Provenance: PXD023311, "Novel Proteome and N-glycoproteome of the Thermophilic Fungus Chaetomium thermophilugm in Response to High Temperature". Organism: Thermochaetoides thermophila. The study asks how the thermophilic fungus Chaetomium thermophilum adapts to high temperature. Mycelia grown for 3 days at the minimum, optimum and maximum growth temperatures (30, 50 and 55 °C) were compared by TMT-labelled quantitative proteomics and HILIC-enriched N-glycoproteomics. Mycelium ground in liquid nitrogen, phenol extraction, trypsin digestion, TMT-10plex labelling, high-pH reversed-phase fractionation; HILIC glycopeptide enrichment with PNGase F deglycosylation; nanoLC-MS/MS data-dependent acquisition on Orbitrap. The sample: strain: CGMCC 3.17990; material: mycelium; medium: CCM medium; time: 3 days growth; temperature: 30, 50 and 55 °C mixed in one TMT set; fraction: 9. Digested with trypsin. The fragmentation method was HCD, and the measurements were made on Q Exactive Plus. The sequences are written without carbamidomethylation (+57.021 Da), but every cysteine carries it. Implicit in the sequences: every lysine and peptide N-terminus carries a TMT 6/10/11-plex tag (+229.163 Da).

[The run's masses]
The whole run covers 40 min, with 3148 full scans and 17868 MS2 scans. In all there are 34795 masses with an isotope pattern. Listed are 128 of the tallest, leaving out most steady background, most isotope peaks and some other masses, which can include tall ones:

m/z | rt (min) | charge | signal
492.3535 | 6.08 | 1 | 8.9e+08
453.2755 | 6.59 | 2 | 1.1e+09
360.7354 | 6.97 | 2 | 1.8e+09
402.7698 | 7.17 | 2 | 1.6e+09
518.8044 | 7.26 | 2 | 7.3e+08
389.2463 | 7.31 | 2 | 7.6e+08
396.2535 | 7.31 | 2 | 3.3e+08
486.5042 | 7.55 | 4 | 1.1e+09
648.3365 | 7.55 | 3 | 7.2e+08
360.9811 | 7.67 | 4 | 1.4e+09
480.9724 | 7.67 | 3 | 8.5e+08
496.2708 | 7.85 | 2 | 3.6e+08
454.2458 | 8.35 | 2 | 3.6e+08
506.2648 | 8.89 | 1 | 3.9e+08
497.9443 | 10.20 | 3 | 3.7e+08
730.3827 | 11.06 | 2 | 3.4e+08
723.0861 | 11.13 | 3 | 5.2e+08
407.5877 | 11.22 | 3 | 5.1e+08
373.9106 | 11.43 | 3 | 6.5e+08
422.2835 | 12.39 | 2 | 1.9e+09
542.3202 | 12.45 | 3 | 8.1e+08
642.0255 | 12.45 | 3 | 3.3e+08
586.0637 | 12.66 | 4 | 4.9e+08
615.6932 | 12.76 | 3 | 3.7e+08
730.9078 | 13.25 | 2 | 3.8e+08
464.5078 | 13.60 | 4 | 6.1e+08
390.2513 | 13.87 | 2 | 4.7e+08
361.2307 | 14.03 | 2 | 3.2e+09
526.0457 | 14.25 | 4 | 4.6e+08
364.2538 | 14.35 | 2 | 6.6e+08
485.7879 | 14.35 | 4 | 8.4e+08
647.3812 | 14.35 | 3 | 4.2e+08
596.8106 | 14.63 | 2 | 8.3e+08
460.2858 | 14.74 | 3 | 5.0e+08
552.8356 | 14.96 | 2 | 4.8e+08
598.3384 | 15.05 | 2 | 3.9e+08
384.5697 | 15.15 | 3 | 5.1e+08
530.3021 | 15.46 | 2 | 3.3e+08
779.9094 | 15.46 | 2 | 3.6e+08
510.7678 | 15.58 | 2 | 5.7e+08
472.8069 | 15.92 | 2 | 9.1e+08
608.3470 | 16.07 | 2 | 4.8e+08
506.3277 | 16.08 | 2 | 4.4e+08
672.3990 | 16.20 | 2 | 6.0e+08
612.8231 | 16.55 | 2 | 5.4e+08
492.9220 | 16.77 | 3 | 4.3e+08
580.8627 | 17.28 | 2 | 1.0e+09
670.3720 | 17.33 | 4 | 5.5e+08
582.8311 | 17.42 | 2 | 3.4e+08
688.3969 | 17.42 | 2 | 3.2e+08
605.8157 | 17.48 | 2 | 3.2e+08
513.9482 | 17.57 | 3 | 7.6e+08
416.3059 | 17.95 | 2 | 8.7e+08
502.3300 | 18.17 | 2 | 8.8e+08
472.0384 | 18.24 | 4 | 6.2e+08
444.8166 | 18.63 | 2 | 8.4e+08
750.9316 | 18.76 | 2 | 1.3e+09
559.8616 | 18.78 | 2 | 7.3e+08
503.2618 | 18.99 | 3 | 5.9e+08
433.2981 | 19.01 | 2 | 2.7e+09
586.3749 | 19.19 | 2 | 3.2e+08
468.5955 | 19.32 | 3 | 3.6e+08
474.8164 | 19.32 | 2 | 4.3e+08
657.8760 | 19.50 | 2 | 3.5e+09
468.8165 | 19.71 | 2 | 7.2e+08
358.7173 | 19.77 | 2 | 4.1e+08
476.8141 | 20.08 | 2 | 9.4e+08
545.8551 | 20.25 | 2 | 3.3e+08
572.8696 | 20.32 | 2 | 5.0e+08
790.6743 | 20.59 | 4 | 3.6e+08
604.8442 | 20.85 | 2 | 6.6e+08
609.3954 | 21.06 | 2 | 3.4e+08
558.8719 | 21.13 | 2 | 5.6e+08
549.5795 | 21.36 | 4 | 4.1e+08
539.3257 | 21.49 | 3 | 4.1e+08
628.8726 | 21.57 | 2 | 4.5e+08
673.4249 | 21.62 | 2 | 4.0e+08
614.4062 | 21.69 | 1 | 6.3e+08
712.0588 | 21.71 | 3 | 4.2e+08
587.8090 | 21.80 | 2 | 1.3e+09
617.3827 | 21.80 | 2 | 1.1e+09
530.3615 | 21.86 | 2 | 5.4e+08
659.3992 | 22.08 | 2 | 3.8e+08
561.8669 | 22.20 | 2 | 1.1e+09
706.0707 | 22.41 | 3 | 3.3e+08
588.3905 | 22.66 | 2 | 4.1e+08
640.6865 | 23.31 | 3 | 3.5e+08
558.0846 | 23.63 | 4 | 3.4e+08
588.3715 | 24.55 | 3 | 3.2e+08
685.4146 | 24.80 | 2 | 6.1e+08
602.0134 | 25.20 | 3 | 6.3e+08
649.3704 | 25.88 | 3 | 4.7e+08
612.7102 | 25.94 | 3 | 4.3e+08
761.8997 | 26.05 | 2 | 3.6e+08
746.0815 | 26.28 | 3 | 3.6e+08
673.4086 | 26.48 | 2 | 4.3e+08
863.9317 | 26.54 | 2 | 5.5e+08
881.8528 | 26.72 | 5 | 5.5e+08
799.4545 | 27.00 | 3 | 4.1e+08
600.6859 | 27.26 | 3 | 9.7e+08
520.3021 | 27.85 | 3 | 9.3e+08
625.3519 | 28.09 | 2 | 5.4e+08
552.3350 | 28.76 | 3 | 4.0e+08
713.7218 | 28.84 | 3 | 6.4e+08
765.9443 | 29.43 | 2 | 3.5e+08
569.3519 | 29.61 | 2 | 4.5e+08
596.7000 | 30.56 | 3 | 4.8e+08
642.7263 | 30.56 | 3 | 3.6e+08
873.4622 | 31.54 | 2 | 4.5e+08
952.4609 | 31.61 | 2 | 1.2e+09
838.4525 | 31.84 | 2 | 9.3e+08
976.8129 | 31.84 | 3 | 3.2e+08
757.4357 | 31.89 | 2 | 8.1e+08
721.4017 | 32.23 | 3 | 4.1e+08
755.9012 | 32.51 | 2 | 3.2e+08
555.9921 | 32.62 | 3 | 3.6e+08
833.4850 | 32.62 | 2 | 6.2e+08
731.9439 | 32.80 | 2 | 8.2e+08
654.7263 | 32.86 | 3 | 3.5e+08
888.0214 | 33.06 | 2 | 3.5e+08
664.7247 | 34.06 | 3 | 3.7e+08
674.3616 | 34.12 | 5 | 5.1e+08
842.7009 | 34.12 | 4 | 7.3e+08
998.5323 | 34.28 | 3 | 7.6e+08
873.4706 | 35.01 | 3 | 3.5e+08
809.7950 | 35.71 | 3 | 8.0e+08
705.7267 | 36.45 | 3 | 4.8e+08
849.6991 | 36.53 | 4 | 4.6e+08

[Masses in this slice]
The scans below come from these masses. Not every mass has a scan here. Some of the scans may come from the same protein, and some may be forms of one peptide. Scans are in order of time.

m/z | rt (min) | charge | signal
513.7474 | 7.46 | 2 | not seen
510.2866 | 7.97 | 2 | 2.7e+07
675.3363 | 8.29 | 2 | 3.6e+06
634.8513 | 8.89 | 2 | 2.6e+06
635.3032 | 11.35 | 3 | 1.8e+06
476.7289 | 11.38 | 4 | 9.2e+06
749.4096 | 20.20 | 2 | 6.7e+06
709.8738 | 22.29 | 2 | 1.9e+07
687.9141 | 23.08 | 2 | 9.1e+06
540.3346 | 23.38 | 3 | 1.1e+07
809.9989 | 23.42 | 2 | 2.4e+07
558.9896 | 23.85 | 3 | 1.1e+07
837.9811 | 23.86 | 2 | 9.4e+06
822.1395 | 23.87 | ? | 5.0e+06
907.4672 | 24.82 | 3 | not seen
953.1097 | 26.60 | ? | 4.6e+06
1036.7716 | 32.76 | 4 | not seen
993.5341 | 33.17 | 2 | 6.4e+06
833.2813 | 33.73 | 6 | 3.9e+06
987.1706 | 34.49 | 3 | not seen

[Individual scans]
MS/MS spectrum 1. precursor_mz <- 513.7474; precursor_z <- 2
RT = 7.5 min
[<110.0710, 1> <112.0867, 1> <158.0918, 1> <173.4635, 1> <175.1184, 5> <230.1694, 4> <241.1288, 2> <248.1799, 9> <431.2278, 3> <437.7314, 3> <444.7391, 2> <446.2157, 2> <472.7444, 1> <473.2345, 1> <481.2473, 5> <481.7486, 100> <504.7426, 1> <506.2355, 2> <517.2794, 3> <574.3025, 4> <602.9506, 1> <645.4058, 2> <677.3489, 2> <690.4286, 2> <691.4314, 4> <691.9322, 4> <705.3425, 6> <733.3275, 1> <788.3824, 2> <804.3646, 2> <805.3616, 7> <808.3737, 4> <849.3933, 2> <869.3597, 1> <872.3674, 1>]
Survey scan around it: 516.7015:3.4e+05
Top hit: GTEGMM(ox)R
Est. probability: 85%
Not ruled out: GTEGM(ox)MR - 5%
The site of the modification is ambiguous.
Annotated peaks for the leading candidate:
112.09 → Imm-R-NH3
158.09 → y1-NH3
175.12 → y1
230.17 → intact tag
446.22 → y4-CH4SO
481.75 → prec-CH4SO²⁺
504.74 → prec-H2O²⁺
517.28 → b3
574.30 → b4
677.35 → a5
705.34 → b5
788.38 → b6-CH4SO

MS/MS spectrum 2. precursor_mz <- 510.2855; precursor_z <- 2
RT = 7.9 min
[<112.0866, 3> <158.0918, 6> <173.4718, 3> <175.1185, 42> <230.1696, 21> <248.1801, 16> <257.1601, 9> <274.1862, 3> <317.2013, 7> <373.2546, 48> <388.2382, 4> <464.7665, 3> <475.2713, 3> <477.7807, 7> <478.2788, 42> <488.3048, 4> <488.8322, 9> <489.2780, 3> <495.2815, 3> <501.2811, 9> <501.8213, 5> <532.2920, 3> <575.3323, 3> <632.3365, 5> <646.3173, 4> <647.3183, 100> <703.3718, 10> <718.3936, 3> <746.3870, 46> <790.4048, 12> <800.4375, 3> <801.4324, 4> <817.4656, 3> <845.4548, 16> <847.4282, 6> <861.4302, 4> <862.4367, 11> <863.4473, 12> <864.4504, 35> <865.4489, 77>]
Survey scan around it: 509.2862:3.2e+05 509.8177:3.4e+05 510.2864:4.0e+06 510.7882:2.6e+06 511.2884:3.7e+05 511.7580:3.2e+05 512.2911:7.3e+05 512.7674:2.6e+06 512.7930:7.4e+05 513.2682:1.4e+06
Top hit: SASGDVVR
Est. probability: 99%
Annotated peaks:
112.09 → Imm-R-NH3
158.09 → y1-NH3
175.12 → y1
230.17 → intact tag
257.16 → y2-NH3
274.19 → y2
317.20 → b1
373.25 → y3
388.24 → b2
475.27 → b3
501.28 → prec-H2O²⁺
532.29 → b4
632.34 → y6
647.32 → b5
703.37 → y7
718.39 → a6
746.39 → b6
817.47 → a7
845.45 → b7

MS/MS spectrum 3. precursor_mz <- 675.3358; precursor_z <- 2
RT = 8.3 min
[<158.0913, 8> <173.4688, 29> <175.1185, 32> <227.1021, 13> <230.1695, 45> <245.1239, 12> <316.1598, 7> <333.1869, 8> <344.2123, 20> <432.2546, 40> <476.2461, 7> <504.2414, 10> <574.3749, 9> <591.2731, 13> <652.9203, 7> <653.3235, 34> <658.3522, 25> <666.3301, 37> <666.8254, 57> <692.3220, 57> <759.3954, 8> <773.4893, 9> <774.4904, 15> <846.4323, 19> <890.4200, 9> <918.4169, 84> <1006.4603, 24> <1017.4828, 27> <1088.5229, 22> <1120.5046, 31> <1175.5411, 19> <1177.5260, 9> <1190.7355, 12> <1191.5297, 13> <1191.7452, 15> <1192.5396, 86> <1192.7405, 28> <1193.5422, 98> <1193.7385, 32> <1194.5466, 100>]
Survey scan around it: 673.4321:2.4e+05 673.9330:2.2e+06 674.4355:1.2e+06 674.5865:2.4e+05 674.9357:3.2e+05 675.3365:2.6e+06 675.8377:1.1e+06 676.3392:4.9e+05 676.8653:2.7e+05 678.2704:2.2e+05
Top hit: NCSTPEVASR
Est. probability: 99%
Annotated peaks:
158.09 → y1-NH3
175.12 → y1
227.10 → PE internal
230.17 → intact tag
245.12 → y2-NH3
316.16 → y3-NH3
333.19 → y3
344.21 → b1
432.25 → y4
476.25 → a2
504.24 → b2
591.27 → b3
658.35 → y6
666.33 → prec-H2O²⁺
666.83 → prec-NH3²⁺
692.32 → b4
759.40 → y7
846.43 → y8
890.42 → a6
918.42 → b6
1006.46 → y9
1017.48 → b7
1088.52 → b8
1175.54 → b9

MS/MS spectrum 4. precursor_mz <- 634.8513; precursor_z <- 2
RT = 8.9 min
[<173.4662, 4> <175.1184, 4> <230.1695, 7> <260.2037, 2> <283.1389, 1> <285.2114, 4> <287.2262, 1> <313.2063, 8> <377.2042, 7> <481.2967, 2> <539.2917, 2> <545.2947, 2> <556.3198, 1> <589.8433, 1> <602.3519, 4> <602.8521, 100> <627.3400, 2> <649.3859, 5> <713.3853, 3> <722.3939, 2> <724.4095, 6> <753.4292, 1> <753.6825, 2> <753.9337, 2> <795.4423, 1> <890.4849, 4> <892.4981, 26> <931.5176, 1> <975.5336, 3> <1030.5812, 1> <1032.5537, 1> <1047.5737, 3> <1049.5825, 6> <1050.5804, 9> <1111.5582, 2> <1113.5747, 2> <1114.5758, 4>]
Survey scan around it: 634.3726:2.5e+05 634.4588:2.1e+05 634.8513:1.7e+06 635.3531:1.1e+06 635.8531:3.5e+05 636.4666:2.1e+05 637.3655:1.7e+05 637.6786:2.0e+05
Top hit: M(ox)PAPAPGQVR
Est. probability: 99%
Annotated peaks:
175.12 → y1
230.17 → intact tag
283.14 → PGQ internal
377.20 → b1
481.30 → b3-CH4SO
539.29 → y5-NH3
545.29 → b3
556.32 → y5
602.85 → prec-CH4SO²⁺
649.39 → b5-CH4SO
713.39 → b5
724.41 → y7
795.44 → y8
892.50 → y9
931.52 → b8-CH4SO
1030.58 → b9-CH4SO

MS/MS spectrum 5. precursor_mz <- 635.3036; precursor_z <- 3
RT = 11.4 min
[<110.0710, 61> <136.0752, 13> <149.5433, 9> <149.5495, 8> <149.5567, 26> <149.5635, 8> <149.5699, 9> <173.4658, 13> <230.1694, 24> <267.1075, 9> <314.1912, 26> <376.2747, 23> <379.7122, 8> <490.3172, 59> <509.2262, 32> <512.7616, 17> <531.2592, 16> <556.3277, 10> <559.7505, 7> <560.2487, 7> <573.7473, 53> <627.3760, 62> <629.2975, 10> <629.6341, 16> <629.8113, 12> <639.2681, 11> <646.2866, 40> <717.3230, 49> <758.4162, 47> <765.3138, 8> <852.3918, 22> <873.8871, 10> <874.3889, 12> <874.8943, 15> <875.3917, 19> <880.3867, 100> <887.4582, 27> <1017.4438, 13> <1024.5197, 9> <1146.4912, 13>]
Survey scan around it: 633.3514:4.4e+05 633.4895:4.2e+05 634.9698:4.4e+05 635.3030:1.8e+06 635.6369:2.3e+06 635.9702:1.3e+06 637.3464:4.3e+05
Top hit: DADDAYHEMHNK
Est. probability: 99%
Annotated peaks:
110.07 → Imm-H
136.08 → Imm-Y
230.17 → intact tag
267.11 → HE internal
314.19 → y3²⁺
376.27 → y1
379.71 → y4²⁺
490.32 → y2
509.23 → b7²⁺
512.76 → y6²⁺
531.26 → b3
573.75 → b8²⁺
627.38 → y3
629.30 → prec-H2O³⁺
629.63 → prec-NH3³⁺
629.81 → y8²⁺
639.27 → b9²⁺
646.29 → b4
717.32 → b5
758.42 → y4
852.39 → a6
880.39 → b6
887.46 → y5
1017.44 → b7
1024.52 → y6
1146.49 → b8

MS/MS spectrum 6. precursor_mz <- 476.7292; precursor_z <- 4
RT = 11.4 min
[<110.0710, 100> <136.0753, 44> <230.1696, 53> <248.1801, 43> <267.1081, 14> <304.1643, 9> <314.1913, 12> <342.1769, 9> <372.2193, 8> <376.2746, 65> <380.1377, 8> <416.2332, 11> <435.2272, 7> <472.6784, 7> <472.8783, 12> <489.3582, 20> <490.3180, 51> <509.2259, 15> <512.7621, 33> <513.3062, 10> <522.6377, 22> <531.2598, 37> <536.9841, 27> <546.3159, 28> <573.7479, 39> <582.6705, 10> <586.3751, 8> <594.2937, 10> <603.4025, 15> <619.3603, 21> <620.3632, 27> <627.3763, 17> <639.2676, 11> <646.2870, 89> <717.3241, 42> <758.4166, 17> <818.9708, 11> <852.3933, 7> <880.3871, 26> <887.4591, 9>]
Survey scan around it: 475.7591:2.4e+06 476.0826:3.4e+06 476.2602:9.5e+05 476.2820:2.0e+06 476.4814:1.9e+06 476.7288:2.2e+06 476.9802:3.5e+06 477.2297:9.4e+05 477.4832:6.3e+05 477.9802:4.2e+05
The same neutral mass as scan 5, at another charge and at about the same time. The peaks in common include that scan's b9²⁺, y1, y2, y3, y3²⁺, y4, y5 and y6²⁺.
Top hit: DADDAYHEMHNK
Est. probability: 99%
Annotated peaks:
110.07 → Imm-H
136.08 → Imm-Y
230.17 → intact tag
267.11 → HE internal
314.19 → y3²⁺
342.18 → y6³⁺
376.27 → y1
416.23 → b2
435.23 → y5-H2O²⁺
490.32 → y2
509.23 → b7²⁺
512.76 → y6²⁺
531.26 → b3
573.75 → b8²⁺
594.29 → y7²⁺
627.38 → y3
639.27 → b9²⁺
646.29 → b4
717.32 → b5
758.42 → y4
852.39 → a6
880.39 → b6
887.46 → y5

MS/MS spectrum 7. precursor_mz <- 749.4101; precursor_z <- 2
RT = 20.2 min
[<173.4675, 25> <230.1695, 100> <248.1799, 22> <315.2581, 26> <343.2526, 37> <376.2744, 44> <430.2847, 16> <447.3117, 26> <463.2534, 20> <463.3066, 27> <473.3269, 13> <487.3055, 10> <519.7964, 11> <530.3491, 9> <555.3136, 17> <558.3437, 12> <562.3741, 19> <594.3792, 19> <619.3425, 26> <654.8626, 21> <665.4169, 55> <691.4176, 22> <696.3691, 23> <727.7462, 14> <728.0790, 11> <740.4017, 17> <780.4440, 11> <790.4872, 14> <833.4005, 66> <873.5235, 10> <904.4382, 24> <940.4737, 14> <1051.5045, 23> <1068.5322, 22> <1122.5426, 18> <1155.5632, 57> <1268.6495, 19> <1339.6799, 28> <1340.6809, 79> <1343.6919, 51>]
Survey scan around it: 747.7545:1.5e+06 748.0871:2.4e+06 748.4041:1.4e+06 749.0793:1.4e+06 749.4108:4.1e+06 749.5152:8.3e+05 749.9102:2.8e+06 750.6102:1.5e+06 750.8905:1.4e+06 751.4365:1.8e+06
Top hit: ISGACDAFAK
Est. probability: 99%
Annotated peaks:
230.17 → intact tag
315.26 → a1
343.25 → b1
376.27 → y1
430.28 → b2
447.31 → y2
487.31 → b3
530.35 → a4
558.34 → b4
594.38 → y3
665.42 → y4
740.40 → prec-H2O²⁺
780.44 → y5
833.40 → b6
904.44 → b7
940.47 → y6
1051.50 → b8
1068.53 → y8
1122.54 → b9
1155.56 → y9

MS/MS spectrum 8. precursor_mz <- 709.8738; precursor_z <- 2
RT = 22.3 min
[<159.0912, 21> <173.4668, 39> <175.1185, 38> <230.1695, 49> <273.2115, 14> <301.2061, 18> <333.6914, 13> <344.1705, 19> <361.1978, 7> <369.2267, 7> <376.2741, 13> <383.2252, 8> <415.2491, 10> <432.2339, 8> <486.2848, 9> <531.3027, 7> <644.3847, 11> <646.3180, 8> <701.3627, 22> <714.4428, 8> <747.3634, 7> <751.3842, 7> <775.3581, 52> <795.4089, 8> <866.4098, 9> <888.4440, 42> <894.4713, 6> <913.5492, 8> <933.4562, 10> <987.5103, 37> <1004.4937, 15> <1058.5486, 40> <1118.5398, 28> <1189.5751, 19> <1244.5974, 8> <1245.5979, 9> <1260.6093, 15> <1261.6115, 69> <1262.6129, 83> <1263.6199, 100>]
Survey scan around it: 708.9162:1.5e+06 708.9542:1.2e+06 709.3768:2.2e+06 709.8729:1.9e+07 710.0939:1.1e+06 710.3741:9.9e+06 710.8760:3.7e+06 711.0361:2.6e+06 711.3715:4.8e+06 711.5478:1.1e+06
Top hit: ANACEIVAWR
Est. probability: 99%
Annotated peaks:
159.09 → Imm-W
175.12 → y1
230.17 → intact tag
273.21 → a1
301.21 → b1
344.17 → y2-NH3
361.20 → y2
415.25 → b2
432.23 → y3
486.28 → b3
531.30 → y4
644.38 → y5
646.32 → b4
701.36 → prec-NH3²⁺
747.36 → a5
775.36 → b5
888.44 → b6
933.46 → y7
987.51 → b7
1004.49 → y8
1058.55 → b8
1118.54 → y9

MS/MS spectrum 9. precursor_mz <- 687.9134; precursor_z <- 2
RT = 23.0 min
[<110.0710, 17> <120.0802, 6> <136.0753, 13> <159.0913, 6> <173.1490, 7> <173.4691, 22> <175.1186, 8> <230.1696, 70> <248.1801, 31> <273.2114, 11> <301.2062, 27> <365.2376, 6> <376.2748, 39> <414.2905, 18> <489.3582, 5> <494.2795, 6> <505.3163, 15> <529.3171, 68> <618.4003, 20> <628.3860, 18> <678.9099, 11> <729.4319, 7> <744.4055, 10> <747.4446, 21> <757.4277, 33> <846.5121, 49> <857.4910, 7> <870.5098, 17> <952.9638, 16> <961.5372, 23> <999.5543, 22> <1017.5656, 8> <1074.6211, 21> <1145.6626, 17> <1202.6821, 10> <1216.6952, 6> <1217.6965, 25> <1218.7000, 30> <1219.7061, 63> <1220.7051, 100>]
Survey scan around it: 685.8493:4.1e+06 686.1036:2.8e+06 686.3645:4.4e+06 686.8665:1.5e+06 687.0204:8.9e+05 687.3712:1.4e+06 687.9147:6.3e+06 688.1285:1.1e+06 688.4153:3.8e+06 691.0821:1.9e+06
Top hit: ALDVELEK
Est. probability: 99%
Annotated peaks:
230.17 → intact tag
273.21 → a1
301.21 → b1
376.27 → y1
414.29 → b2
505.32 → y2
529.32 → b3
618.40 → y3
628.39 → b4
678.91 → prec-H2O²⁺
729.43 → y4-H2O
747.44 → y4
757.43 → b5
846.51 → y5
870.51 → b6
961.54 → y6
999.55 → b7
1074.62 → y7

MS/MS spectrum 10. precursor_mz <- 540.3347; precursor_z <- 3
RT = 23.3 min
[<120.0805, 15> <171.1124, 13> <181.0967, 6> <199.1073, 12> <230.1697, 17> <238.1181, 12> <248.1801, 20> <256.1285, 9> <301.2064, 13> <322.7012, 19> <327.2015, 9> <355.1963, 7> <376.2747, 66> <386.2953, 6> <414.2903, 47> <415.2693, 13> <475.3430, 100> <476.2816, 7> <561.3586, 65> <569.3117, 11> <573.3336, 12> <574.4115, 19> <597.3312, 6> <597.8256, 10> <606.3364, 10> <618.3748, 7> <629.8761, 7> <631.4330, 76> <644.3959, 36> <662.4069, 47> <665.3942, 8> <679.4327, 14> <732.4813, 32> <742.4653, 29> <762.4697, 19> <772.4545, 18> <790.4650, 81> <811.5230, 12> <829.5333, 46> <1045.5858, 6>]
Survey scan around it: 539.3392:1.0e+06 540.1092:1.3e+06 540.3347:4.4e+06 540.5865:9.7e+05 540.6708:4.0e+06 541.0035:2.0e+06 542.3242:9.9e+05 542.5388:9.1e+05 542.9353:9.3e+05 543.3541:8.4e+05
Top hit: AIFTQPTGVVK
Est. probability: 99%
Annotated peaks:
120.08 → Imm-F
171.11 → PT-CO internal
181.10 → PT-H2O internal
199.11 → PT internal
230.17 → intact tag
238.12 → PTG-H2O internal
256.13 → PTG internal
301.21 → b1
355.20 → PTGV internal
376.27 → y1
386.30 → a2
414.29 → b2
415.27 → y6²⁺
475.34 → y2
561.36 → b3
574.41 → y3
631.43 → y4
644.40 → b4-H2O
662.41 → b4
732.48 → y5
762.47 → a5
772.45 → b5-H2O
790.47 → b5
811.52 → y6-H2O
829.53 → y6
1045.59 → b8

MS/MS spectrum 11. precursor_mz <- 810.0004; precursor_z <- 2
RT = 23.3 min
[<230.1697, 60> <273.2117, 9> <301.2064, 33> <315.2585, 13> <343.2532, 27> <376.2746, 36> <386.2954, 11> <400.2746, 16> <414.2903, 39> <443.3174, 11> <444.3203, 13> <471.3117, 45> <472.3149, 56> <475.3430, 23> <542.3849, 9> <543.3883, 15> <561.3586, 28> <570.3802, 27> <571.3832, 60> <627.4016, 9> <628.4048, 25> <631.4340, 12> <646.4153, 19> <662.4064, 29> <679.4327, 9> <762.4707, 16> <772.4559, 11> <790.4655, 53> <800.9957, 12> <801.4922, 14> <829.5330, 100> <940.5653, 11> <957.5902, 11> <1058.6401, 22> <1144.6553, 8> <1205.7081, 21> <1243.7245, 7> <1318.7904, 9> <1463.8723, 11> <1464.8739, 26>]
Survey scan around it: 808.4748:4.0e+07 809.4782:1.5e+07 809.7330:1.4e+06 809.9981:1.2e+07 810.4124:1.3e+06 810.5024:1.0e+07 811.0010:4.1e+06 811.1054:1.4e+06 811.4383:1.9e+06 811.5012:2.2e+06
Same neutral mass as scan 10, at another charge and at about the same time. Shared peaks include that scan's b2, b3, b4, b5, y1, y2, y4 and y6.
Top hit: AIFTQPTGVVK
Est. probability: 99%
Annotated peaks:
230.17 → intact tag
273.21 → a1
301.21 → b1
376.27 → y1
386.30 → a2
414.29 → b2
475.34 → y2
561.36 → b3
631.43 → y4
662.41 → b4
762.47 → a5
772.46 → b5-H2O
790.47 → b5
801.00 → prec-H2O²⁺
801.49 → prec-NH3²⁺
829.53 → y6
940.57 → y7-NH3
957.59 → y7
1058.64 → y8
1144.66 → b9
1205.71 → y9
1243.72 → b10
1318.79 → y10

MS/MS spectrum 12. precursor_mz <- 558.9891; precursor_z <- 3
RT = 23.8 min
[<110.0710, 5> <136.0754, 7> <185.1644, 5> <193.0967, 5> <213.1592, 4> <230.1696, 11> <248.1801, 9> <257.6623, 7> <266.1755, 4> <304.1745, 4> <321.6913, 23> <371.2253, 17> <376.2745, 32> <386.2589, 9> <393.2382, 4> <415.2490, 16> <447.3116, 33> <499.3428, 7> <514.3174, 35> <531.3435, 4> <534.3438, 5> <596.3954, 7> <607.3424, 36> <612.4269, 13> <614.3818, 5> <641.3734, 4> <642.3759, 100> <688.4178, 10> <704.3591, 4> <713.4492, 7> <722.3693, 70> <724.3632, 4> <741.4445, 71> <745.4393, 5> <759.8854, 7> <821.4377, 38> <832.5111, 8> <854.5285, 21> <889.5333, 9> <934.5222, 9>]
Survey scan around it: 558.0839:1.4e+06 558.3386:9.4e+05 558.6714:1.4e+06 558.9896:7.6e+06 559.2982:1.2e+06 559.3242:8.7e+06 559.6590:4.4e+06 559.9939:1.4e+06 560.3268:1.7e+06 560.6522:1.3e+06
Top hit: GGAVQVLVDCAK
Est. probability: 99%
Annotated peaks:
185.16 → VL-CO internal
213.16 → VL internal
230.17 → intact tag
304.17 → y3²⁺
376.27 → y1
415.25 → b3
447.31 → y2
514.32 → b4
607.34 → y3
614.38 → a5
642.38 → b5
704.36 → y4-H2O
713.45 → a6
722.37 → y4
741.44 → b6
821.44 → y5
854.53 → b7
934.52 → y6

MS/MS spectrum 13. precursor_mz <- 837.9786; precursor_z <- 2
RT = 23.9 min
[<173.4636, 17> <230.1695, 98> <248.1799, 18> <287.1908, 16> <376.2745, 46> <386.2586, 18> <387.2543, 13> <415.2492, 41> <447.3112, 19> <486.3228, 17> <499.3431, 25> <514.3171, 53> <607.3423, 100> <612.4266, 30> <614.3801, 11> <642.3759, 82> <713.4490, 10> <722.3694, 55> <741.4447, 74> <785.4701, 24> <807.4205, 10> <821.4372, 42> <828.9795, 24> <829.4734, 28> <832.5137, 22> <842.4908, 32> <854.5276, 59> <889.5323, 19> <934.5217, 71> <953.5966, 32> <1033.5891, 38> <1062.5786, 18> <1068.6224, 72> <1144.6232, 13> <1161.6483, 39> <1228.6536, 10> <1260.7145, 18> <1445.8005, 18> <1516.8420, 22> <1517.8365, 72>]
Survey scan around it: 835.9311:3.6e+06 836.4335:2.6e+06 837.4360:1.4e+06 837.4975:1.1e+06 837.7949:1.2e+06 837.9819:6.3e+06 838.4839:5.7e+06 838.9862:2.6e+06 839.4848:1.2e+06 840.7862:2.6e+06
Same neutral mass as scan 12, at another charge and at about the same time. Shared peaks include scan 12's b6, b7, y1, y2, y3, y4, y5 and y6.
Top hit: GGAVQVLVDCAK
Est. probability: 99%
Annotated peaks:
230.17 → intact tag
287.19 → b1
376.27 → y1
387.25 → a3
415.25 → b3
447.31 → y2
486.32 → a4
514.32 → b4
607.34 → y3
614.38 → a5
642.38 → b5
713.45 → a6
722.37 → y4
741.44 → b6
821.44 → y5
828.98 → prec-H2O²⁺
829.47 → prec-NH3²⁺
854.53 → b7
934.52 → y6
953.60 → b8
1033.59 → y7
1068.62 → b9
1144.62 → y8-NH3
1161.65 → y8
1228.65 → b10
1260.71 → y9

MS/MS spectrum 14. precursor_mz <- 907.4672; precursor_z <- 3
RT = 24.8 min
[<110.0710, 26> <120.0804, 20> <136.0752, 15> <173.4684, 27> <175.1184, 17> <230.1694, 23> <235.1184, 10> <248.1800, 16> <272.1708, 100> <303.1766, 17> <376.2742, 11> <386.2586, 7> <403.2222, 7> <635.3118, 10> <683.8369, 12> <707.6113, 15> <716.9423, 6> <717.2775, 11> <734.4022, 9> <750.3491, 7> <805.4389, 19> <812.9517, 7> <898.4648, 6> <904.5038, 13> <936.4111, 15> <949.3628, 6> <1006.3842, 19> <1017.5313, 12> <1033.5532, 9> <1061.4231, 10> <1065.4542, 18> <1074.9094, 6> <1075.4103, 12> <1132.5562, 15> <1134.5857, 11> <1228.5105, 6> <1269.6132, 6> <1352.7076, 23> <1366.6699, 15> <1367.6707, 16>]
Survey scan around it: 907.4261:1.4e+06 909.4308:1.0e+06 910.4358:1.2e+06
Top hit: LYNNAVETFAPHDNTVTLADGAR at M+2
Est. probability: 90%
Annotated peaks:
110.07 → Imm-H
120.08 → Imm-F
136.08 → Imm-Y
175.12 → y1
230.17 → intact tag
235.12 → PH internal
303.18 → y3
635.31 → y12²⁺
683.84 → y13²⁺
734.40 → b4
805.44 → b5
904.50 → b6
1017.53 → y10
1033.55 → b7
1132.56 → y11
1269.61 → y12
1352.71 → b10
1366.67 → y13
1367.67 → y13+i

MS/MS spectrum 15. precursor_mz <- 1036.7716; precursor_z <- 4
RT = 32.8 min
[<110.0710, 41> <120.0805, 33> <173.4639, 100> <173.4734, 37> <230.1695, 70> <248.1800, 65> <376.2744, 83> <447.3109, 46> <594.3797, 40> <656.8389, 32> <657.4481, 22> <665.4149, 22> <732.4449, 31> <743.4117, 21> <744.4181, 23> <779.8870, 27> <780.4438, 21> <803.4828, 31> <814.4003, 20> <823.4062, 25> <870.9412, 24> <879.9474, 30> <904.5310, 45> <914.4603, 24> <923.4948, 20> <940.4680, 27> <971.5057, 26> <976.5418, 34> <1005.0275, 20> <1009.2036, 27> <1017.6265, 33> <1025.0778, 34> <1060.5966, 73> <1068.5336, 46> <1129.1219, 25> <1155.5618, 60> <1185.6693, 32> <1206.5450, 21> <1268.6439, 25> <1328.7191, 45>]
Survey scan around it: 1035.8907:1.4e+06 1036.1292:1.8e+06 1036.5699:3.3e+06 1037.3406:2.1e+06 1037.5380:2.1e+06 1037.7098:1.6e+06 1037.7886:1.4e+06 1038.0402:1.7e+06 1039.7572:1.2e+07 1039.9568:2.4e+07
Top hit: VVEFADHLGDVM(ox)SISLNPTNQNTFISGACDAFAK at M+1
Est. probability: 60%
Not ruled out: VVEFADHLGDVM(ox)SISLNPTNQN(deam)TFISGACDAFAK - 20%
The 1 Da shift has two readings: isotope or deamidation.
Annotated peaks for the leading candidate:
110.07 → Imm-H
120.08 → Imm-F
230.17 → intact tag
376.27 → y1
447.31 → y2
594.38 → y3
656.84 → b10²⁺
665.41 → y4
779.89 → b12²⁺
780.44 → y5
814.40 → b13-H2O²⁺
823.41 → b13²⁺
870.94 → b14-H2O²⁺
879.95 → b14²⁺
914.46 → b15-H2O²⁺
940.47 → y6
1068.53 → y8
1155.56 → y9
1268.64 → y10

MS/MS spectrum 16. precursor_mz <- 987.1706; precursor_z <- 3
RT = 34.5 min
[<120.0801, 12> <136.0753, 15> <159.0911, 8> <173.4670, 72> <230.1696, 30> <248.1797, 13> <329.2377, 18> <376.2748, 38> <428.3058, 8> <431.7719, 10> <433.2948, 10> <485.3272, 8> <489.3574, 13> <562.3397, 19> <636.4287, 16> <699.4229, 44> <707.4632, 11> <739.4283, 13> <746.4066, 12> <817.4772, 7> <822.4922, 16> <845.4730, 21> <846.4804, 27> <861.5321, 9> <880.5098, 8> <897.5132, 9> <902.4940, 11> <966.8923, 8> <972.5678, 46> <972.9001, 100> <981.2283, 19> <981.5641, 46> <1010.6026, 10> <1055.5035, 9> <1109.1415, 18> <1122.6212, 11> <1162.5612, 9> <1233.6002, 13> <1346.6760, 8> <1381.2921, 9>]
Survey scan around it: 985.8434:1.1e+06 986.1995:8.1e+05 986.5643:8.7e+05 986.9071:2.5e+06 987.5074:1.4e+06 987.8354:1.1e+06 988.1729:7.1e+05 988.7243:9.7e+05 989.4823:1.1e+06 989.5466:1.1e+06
Top hit: VSCLGVSN(deam)DAISLCTGSWDAFLK
Est. probability: 95%
Annotated peaks:
120.08 → Imm-F
159.09 → Imm-W
230.17 → intact tag
329.24 → b1
376.27 → y1
489.36 → y2
636.43 → y3
707.46 → y4
746.41 → b5
817.48 → a6
822.49 → y5
845.47 → b6
1162.56 → b9
1233.60 → b10
1346.68 → b11

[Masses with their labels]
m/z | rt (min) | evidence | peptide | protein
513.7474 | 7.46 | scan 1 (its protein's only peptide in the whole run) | GTEGMM(ox)R (site uncertain) | CTP synthase (G0RXU2) (rests on one peptide)
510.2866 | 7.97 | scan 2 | SASGDVVR | FAD/NAD(P)-binding domain-containing protein (G0SBA1)
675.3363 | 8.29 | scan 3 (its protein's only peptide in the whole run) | NCSTPEVASR | TATA-binding protein-associated factor mot1 (G0S6C0) (rests on one peptide)
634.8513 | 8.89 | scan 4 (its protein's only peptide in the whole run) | M(ox)PAPAPGQVR | non-specific serine/threonine protein kinase (G0SDV7) (rests on one peptide)
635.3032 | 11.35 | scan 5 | DADDAYHEMHNK | Pre-mRNA splicing factor (Srp1)-like protein (G0S9B7)
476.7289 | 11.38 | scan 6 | DADDAYHEMHNK | Pre-mRNA splicing factor (Srp1)-like protein (G0S9B7)
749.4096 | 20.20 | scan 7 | ISGACDAFAK | G protein beta subunit-like protein (G0S6L1)
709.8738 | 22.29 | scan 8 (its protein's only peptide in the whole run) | ANACEIVAWR | Calcium channel YVC1-like C-terminal transmembrane domain-containing protein (G0S7D3) (rests on one peptide)
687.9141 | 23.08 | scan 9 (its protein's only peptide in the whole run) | ALDVELEK | SPX domain-containing protein (G0RY04) (rests on one peptide)
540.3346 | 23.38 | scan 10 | AIFTQPTGVVK | FAD/NAD(P)-binding domain-containing protein (G0SBA1)
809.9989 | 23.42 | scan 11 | AIFTQPTGVVK | FAD/NAD(P)-binding domain-containing protein (G0SBA1)
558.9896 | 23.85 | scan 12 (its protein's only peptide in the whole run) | GGAVQVLVDCAK | UNC-45/Cro1/She4 central domain-containing protein (G0RXV7) (rests on one peptide)
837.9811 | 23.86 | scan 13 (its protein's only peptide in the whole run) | GGAVQVLVDCAK | UNC-45/Cro1/She4 central domain-containing protein (G0RXV7) (rests on one peptide)
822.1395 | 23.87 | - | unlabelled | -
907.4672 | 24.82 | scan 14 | LYNNAVETFAPHDNTVTLADGAR at M+2 | FAD/NAD(P)-binding domain-containing protein (G0SBA1)
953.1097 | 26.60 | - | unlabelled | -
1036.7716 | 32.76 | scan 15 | VVEFADHLGDVM(ox)SISLNPTNQNTFISGACDAFAK at M+1 (uncertain) | G protein beta subunit-like protein (G0S6L1), if the peptide is right
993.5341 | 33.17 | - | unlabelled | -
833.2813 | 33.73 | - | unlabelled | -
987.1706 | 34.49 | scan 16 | VSCLGVSN(deam)DAISLCTGSWDAFLK | G protein beta subunit-like protein (G0S6L1)

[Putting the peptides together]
- Scans 2, 10, 11 and 14: 3 peptides of FAD/NAD(P)-binding domain-containing protein (CTHT_0049480, G0SBA1, Chaetomium thermophilum). These scans cover residues 115-137, 194-204 and 285-292 of its 455 residues.
- Scans 7 and 16: 2 peptides of G protein beta subunit-like protein (CTHT_0026600, G0S6L1, Chaetomium thermophilum). These scans cover residues 218-227 and 333-355 of its 359 residues. Scan 15 may belong here too.